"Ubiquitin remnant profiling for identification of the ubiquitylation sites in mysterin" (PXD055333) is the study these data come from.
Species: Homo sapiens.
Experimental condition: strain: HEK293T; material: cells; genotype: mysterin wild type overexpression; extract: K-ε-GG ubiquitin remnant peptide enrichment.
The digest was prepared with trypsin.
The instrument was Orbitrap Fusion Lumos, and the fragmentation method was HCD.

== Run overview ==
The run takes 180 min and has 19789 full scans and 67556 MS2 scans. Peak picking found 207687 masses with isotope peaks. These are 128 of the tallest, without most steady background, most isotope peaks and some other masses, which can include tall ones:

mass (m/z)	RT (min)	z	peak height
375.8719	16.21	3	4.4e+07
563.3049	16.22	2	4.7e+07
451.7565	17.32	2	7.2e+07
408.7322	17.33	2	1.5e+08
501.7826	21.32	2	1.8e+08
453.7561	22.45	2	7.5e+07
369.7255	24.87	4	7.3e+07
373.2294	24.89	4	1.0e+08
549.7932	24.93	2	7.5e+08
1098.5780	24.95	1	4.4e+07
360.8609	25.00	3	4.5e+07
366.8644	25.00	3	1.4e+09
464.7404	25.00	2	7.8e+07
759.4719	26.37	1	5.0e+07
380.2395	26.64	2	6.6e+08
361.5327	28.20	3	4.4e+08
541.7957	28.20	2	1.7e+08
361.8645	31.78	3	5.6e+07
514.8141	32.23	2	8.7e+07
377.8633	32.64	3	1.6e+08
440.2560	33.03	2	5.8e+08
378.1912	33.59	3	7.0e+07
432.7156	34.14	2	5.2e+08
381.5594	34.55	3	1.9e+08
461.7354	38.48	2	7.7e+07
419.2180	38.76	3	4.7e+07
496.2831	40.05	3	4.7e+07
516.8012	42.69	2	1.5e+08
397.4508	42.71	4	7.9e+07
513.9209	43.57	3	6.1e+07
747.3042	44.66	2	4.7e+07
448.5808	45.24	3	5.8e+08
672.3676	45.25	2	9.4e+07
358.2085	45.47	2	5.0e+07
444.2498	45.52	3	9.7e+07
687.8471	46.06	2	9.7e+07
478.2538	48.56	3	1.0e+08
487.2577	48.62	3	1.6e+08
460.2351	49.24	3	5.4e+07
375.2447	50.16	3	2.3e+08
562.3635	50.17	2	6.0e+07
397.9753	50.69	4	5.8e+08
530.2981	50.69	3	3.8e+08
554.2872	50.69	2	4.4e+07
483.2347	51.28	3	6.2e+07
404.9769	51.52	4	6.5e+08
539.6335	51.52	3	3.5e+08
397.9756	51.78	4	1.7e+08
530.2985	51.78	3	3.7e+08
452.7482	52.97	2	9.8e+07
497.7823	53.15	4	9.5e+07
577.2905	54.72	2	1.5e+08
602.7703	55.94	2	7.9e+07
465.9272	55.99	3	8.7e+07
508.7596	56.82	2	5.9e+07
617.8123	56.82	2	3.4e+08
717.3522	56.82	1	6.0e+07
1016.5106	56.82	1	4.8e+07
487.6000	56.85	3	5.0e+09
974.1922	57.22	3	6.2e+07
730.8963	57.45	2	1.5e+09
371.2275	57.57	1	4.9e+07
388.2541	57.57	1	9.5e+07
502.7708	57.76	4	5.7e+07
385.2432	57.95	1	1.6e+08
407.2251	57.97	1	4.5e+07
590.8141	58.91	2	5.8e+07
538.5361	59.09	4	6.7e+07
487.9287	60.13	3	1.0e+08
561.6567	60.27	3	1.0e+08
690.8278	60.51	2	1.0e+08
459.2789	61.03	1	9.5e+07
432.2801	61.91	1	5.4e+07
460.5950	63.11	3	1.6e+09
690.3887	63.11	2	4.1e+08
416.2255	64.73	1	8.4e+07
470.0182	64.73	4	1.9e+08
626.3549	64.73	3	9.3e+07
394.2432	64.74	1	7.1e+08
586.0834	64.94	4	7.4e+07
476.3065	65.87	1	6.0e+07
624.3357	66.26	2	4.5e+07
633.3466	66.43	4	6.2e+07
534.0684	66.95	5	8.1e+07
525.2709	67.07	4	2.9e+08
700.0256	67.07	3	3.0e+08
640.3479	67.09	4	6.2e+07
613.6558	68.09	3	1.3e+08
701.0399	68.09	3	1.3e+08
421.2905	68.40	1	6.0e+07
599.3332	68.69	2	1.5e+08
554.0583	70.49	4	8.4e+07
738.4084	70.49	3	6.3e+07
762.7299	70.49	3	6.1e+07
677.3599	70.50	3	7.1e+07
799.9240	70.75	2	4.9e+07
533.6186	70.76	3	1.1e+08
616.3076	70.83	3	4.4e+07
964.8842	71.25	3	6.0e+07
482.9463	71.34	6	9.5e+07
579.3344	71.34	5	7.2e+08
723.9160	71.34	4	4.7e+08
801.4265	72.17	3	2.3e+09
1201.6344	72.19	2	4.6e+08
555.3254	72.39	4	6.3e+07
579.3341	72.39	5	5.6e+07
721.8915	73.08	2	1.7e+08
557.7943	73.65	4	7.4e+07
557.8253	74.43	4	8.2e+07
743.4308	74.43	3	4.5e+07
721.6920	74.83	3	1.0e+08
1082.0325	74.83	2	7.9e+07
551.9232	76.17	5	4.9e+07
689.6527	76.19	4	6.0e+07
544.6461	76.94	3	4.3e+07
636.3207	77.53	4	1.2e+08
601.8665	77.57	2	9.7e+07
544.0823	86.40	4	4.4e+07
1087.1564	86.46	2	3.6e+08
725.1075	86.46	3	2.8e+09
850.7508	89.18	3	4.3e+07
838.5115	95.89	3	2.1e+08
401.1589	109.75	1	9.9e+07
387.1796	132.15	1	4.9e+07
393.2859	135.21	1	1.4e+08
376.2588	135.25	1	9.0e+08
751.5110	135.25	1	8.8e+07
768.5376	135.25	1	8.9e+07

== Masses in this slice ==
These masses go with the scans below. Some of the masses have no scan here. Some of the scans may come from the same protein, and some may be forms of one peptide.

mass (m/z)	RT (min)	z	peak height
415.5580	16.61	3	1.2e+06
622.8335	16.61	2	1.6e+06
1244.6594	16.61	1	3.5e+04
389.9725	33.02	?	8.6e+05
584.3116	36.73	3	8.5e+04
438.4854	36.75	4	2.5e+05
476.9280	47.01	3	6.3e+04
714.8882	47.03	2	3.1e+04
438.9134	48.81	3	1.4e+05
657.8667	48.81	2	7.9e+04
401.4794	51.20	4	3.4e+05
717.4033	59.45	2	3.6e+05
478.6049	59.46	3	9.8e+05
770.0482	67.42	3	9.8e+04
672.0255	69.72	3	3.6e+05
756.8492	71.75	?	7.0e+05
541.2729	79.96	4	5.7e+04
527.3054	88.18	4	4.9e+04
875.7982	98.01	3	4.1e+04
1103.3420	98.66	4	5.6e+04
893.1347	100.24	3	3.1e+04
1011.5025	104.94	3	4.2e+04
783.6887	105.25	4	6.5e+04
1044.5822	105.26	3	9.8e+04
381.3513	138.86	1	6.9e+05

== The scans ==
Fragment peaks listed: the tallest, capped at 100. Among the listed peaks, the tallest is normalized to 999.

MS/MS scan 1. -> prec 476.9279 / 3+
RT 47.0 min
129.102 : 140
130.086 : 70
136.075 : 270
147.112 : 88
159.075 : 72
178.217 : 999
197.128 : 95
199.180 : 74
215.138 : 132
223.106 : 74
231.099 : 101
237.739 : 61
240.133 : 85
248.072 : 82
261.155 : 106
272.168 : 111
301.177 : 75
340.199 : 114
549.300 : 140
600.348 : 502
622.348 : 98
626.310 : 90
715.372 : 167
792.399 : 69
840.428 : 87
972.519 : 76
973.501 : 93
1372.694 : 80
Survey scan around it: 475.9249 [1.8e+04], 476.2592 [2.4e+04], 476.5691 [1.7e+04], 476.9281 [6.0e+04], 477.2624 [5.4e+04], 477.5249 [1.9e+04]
Annotated peaks:
| m/z | ion |
|---|---|
| 147.112 | y1 |
| 261.155 | y2 |
| 600.348 | y4 |
| 715.372 | y5 |
| 972.519 | y8 |
| 215.138 | b2 |
| 129.102 | y1-H2O |
| 130.086 | y1-NH3 |
| 197.128 | b2-H2O |
ID: LTELGTVDPK(gg)NK (99%)
Protein: Ras GTPase-activating-like protein IQGAP1 (IQGAP1, P46940)

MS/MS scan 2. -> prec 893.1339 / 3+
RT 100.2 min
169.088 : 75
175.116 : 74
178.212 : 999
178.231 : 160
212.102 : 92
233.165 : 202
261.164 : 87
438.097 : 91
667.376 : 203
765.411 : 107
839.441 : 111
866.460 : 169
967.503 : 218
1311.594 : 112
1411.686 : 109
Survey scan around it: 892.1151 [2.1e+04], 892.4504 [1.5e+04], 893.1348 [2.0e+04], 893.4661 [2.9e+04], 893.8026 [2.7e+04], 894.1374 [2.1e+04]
Annotated peaks:
| m/z | ion |
|---|---|
| 175.116 | y1 |
| 765.411 | y5 |
| 866.460 | y6 |
| 967.503 | y7 |
| 1411.686 | y11 |
| 261.164 | b2 |
| 233.165 | a2 |
| 667.376 | internal-PIK(gg)DV |
ID: IFPIK(gg)DVPLETDDLTTWLYQR (90%)
Protein: Acyl-CoA:lysophosphatidylglycerol acyltransferase 1 (LPGAT1, Q92604)

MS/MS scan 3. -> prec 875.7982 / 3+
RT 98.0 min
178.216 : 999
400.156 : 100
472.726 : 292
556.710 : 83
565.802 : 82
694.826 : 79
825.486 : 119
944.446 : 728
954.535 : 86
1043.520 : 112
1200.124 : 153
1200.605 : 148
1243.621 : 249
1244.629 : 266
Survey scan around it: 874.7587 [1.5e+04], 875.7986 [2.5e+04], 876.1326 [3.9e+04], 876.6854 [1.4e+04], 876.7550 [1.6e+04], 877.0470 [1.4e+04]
Annotated peaks:
| m/z | ion |
|---|---|
| 944.446 | y7 |
| 472.726 | y7++ |
| 1043.520 | y8 |
| 1200.124 | y21++ |
ID: ILPPGLLAYLESSDLVPEK(gg)DADR (60%)
Protein: DnaJ homolog subfamily C member 13 (DNAJC13, O75165), if the peptide is right

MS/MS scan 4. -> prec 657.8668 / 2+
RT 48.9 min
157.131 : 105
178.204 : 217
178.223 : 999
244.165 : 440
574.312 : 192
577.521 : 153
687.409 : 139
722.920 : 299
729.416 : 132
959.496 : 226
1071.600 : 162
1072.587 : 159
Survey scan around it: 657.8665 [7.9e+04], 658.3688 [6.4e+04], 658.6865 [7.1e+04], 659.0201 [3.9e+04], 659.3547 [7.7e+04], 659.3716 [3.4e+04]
Annotated peaks:
| m/z | ion |
|---|---|
| 244.165 | y2 |
| 729.416 | y7 |
| 959.496 | y9 |
| 1072.587 | y10 |
ID: K(gg)LTELGTVDPK (90%)
Protein: Ras GTPase-activating-like protein IQGAP1 (IQGAP1, P46940)

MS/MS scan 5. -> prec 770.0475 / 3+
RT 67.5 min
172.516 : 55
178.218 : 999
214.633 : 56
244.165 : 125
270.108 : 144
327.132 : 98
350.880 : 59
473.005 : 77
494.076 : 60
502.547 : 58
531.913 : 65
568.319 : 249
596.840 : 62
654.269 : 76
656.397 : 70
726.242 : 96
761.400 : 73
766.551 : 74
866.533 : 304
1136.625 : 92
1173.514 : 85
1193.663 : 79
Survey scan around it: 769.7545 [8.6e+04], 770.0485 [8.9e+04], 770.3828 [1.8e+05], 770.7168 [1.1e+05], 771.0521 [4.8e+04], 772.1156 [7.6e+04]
Annotated peaks:
| m/z | ion |
|---|---|
| 244.165 | y2 |
| 656.397 | y6 |
| 866.533 | y8 |
| 568.319 | y11++ |
| 596.840 | y12++ |
| 761.400 | y15++ |
| 1173.514 | b11 |
| 270.108 | b3-H2O |
| 327.132 | internal-GPGD |
ID: ASEAK(gg)EGEEAGPGDPLLEAVPK (90%)
Protein: Hsp90 co-chaperone Cdc37 (CDC37, Q16543)

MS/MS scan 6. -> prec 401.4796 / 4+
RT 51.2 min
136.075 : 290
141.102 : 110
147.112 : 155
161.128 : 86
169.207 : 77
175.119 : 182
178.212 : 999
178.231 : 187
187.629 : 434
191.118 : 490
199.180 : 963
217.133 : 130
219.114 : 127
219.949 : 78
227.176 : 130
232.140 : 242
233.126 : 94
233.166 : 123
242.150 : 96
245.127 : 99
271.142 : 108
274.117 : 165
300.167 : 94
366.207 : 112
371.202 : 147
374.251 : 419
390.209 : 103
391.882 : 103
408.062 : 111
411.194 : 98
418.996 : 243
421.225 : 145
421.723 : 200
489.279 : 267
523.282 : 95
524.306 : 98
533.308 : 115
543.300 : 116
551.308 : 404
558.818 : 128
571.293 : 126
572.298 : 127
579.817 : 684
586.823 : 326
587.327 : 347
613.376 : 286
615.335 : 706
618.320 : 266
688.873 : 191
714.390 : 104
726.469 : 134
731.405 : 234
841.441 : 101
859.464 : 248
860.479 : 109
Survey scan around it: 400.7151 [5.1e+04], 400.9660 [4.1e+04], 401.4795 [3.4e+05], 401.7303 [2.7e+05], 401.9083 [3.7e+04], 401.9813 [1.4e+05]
Annotated peaks:
| m/z | ion |
|---|---|
| 147.112 | y1 |
| 374.251 | y3 |
| 187.629 | y3++ |
| 841.441 | b7 |
| 421.225 | b7++ |
| 579.817 | b10++ |
| 615.335 | b11++ |
| 571.293 | b10-NH3++ |
| 242.150 | internal-GLA |
ID: GELK(gg)LADFGLARAK (60%); alternatively GELKLADFGLARAK(gg) (10%)
Localization is not certain.
Protein: Cyclin-dependent kinase 16 (CDK16, Q00536) (or a close relative), if the peptide is right

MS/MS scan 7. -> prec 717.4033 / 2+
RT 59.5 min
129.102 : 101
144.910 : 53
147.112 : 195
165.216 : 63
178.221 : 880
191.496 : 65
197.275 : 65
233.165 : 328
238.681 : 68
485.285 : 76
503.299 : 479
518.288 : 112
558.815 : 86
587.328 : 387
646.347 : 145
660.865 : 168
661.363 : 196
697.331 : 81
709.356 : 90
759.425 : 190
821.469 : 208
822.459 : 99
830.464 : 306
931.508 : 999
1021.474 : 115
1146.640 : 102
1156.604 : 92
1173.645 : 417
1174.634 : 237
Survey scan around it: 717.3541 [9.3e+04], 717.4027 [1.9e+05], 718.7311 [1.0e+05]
Annotated peaks:
| m/z | ion |
|---|---|
| 147.112 | y1 |
| 518.288 | y4 |
| 646.347 | y5 |
| 759.425 | y6 |
| 830.464 | y7 |
| 931.508 | y8 |
| 1173.645 | y9 |
| 587.328 | y9++ |
| 660.865 | y10++ |
| 503.299 | b3 |
| 129.102 | y1-H2O |
| 485.285 | b3-H2O |
| 1156.604 | b9-H2O |
| 233.165 | a2 |
| 661.363 | y10++ isotope |
ID: LFK(gg)TALQEEIK (99%)
Protein: Ras GTPase-activating-like protein IQGAP1 (IQGAP1, P46940) (or a close relative)

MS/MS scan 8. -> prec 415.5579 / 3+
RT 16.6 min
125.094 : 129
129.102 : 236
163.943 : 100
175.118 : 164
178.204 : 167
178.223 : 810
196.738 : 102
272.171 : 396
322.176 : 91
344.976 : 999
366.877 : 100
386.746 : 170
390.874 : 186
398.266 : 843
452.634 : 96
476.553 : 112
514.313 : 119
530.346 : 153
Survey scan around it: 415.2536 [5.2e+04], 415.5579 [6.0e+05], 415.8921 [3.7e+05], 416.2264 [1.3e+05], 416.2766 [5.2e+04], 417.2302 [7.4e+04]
Annotated peaks:
| m/z | ion |
|---|---|
| 175.118 | y1 |
| 272.171 | y2 |
| 514.313 | y3 |
| 322.176 | y4++ |
| 129.102 | b2++ |
ID: KKEESEK(gg)PR (98%)
Protein: Chromobox protein homolog 1 (CBX1, P83916)

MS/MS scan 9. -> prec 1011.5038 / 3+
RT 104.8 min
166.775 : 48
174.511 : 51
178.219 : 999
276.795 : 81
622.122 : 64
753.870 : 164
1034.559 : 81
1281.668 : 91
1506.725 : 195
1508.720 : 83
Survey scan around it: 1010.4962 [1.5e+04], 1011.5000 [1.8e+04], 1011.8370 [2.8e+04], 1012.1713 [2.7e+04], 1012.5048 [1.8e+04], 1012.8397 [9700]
Annotated peaks:
| m/z | ion |
|---|---|
| 1506.725 | y11 |
| 753.870 | y11++ |
| 1034.559 | b11 |
ID: LGPGGLDPVEVYESLPEELQK(gg)C(cam)FDVK (45%); alternatively LGPGGLDPVEVYESLPEELQKC(cam)FDVK(gg) (15%)
Localization is not certain.
Protein: Hsp90 co-chaperone Cdc37 (CDC37, Q16543), if the peptide is right

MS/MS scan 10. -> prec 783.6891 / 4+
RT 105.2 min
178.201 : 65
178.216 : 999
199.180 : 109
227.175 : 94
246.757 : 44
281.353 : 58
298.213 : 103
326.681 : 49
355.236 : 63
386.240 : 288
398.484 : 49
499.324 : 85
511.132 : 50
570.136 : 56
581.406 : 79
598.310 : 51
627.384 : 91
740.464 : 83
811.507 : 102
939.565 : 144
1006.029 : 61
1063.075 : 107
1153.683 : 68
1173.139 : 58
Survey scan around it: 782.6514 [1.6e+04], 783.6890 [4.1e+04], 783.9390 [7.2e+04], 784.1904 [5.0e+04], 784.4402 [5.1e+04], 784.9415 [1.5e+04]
Annotated peaks:
| m/z | ion |
|---|---|
| 386.240 | y4 |
| 499.324 | y5 |
| 627.384 | y6 |
| 740.464 | y7 |
| 811.507 | y8 |
| 939.565 | y9 |
| 1153.683 | y11 |
| 1006.029 | y18++ |
| 227.175 | b2 |
| 298.213 | b3 |
| 581.406 | b6 |
| 199.180 | a2 |
| 355.236 | internal-LQI |
ID: ILAIGLINEALDEGDAQK(gg)TLQALQIPAAK (90%)
Protein: Ras GTPase-activating-like protein IQGAP1 (IQGAP1, P46940)

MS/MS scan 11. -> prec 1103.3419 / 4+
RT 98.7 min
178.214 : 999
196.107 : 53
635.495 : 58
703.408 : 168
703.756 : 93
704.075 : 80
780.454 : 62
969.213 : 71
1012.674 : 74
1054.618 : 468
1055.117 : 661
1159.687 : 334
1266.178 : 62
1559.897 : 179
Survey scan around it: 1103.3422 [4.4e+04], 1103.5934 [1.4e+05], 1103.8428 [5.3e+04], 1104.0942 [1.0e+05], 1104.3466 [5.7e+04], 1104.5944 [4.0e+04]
Annotated peaks:
| m/z | ion |
|---|---|
| 1559.897 | y14 |
| 780.454 | y14++ |
| 1054.618 | y19++ |
| 703.408 | y19+++ |
| 1159.687 | y21++ |
| 969.213 | y27+++ |
| 1055.117 | y19++ isotope |
ID: QVDK(gg)LSSSFGNLDPFGTGQPLPPLQIPQQTAQHSIVLPLK (60%)
Protein: Protein transport protein Sec31A (SEC31A, O94979), if the peptide is right

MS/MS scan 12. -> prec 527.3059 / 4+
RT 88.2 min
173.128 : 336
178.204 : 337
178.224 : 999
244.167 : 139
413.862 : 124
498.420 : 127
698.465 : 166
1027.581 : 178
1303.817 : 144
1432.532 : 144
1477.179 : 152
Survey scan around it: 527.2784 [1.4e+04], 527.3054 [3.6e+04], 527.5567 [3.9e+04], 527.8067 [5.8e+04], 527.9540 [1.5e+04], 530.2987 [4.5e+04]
Annotated peaks:
| m/z | ion |
|---|---|
| 244.167 | y2 |
| 698.465 | y5 |
| 1027.581 | y8 |
| 173.128 | a2 |
ID: SIFKPFIFVDDVK(gg)LVPK (60%)
Protein: Secernin-1 (SCRN1, Q12765), if the peptide is right

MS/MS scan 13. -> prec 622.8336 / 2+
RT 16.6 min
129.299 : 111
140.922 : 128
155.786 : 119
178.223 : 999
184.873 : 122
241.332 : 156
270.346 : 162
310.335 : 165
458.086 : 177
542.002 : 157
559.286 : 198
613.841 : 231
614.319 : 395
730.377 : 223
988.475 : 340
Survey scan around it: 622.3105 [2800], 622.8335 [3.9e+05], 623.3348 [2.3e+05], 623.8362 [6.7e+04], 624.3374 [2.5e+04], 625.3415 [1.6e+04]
Annotated peaks:
| m/z | ion |
|---|---|
| 730.377 | y5 |
| 988.475 | y7 |
| 614.319 | precursor-NH3++ |
ID: KKEESEK(gg)PR (80%); alternatively K(gg)KEESEKPR (5%)
Localization is not certain.
Protein: Chromobox protein homolog 1 (CBX1, P83916)

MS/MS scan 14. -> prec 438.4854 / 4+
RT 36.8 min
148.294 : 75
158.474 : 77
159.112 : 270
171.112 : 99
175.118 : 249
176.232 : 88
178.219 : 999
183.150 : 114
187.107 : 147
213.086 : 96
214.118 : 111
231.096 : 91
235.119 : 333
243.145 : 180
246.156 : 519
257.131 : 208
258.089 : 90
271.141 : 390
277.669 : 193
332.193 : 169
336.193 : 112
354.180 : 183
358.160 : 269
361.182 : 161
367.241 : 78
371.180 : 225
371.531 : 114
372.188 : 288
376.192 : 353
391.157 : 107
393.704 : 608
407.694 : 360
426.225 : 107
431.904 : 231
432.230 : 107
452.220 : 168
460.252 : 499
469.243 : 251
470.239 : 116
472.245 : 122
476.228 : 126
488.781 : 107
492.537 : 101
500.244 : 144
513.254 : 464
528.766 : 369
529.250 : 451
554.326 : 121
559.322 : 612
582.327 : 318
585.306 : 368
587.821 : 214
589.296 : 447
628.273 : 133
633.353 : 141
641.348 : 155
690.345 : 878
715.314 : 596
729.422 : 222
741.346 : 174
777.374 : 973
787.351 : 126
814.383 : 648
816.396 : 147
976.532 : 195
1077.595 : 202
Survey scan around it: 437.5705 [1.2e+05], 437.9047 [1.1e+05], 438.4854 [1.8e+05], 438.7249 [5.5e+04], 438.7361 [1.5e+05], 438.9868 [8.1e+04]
Annotated peaks:
| m/z | ion |
|---|---|
| 175.118 | y1 |
| 376.192 | y3 |
| 513.254 | y4 |
| 257.131 | y4++ |
| 715.314 | y6 |
| 358.160 | y6++ |
| 814.383 | y7 |
| 407.694 | y7++ |
| 528.766 | y8++ |
| 585.306 | y9++ |
| 243.145 | b2 |
| 372.188 | b3 |
| 469.243 | b4 |
| 582.327 | b5 |
| 354.180 | b3-H2O |
| 452.220 | b4-NH3 |
ID: KNEPIIK(gg)VSDHSNR (99%)
Protein: Protein transport protein Sec31A (SEC31A, O94979) (or a close relative)

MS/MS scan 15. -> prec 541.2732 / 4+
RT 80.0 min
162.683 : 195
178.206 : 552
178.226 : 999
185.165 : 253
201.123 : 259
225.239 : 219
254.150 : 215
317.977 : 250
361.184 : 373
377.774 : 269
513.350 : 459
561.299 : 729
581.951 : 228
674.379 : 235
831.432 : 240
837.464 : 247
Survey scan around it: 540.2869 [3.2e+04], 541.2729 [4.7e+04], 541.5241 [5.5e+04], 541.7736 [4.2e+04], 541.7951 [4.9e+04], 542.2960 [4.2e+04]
Annotated peaks:
| m/z | ion |
|---|---|
| 361.184 | y3 |
| 561.299 | y5 |
| 674.379 | y6 |
| 201.123 | b2 |
| 254.150 | b3-H2O |
ID: ISAEDAMK(gg)HPFFLSLGER (60%)
Protein: Cyclin-dependent kinase 16 (CDK16, Q00536), if the peptide is right

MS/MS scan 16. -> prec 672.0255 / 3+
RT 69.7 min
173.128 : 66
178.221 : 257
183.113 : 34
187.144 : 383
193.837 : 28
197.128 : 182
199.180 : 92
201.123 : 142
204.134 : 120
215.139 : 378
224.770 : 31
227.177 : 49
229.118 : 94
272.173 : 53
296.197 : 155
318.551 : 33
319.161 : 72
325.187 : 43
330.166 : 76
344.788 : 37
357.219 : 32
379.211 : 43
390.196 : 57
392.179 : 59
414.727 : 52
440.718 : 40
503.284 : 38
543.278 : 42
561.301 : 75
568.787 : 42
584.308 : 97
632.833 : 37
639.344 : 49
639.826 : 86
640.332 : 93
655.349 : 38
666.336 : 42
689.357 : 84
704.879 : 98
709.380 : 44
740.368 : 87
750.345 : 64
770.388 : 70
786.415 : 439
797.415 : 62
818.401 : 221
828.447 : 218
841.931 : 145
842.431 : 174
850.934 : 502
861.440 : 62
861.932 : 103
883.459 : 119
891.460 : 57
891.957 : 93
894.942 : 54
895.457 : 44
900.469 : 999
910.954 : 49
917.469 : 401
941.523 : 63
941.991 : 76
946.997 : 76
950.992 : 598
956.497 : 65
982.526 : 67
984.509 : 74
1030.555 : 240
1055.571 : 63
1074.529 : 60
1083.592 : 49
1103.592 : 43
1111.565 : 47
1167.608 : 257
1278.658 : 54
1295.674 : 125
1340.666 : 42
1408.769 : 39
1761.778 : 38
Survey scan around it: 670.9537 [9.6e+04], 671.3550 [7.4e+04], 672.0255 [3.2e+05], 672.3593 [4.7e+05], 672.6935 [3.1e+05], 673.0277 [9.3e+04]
Annotated peaks: none
ID: unknown

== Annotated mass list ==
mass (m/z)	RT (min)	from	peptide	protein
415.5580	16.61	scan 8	KKEESEK(gg)PR	CBX1
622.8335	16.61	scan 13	KKEESEK(gg)PR (site uncertain)	CBX1
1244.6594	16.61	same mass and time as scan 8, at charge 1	KKEESEK(gg)PR	CBX1
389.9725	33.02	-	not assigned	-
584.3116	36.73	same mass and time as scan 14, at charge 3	KNEPIIK(gg)VSDHSNR	SEC31A (or a close relative)
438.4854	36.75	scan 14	KNEPIIK(gg)VSDHSNR	SEC31A (or a close relative)
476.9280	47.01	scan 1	LTELGTVDPK(gg)NK	IQGAP1
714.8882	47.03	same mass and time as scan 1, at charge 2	LTELGTVDPK(gg)NK	IQGAP1
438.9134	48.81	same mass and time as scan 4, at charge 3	K(gg)LTELGTVDPK	IQGAP1
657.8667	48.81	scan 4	K(gg)LTELGTVDPK	IQGAP1
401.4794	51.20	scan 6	GELK(gg)LADFGLARAK (uncertain)	CDK16 (or a close relative), if the peptide is right
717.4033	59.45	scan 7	LFK(gg)TALQEEIK	IQGAP1 (or a close relative)
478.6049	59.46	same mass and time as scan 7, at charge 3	LFK(gg)TALQEEIK	IQGAP1 (or a close relative)
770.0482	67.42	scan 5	ASEAK(gg)EGEEAGPGDPLLEAVPK	CDC37
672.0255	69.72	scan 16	not assigned	-
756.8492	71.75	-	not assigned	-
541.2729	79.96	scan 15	ISAEDAMK(gg)HPFFLSLGER (uncertain)	CDK16, if the peptide is right
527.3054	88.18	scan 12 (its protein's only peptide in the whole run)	SIFKPFIFVDDVK(gg)LVPK (uncertain)	SCRN1, if the peptide is right (rests on one peptide)
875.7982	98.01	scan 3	ILPPGLLAYLESSDLVPEK(gg)DADR (uncertain)	DNAJC13, if the peptide is right
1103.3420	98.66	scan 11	QVDK(gg)LSSSFGNLDPFGTGQPLPPLQIPQQTAQHSIVLPLK (uncertain)	SEC31A, if the peptide is right
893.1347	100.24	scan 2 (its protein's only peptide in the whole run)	IFPIK(gg)DVPLETDDLTTWLYQR	LPGAT1 (rests on one peptide)
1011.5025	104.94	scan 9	LGPGGLDPVEVYESLPEELQK(gg)C(cam)FDVK (only a guess)	CDC37, if the peptide is right
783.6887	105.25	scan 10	ILAIGLINEALDEGDAQK(gg)TLQALQIPAAK	IQGAP1
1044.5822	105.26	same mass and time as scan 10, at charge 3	ILAIGLINEALDEGDAQK(gg)TLQALQIPAAK	IQGAP1
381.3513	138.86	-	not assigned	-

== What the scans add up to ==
- Scans 1, 4, 7 and 10: 4 peptides of Ras GTPase-activating-like protein IQGAP1 (IQGAP1, P46940). These scans cover residues 539-567, 1025-1035 and 1465-1477 of its 1657 residues. 1 of the peptides could also come from a close relative.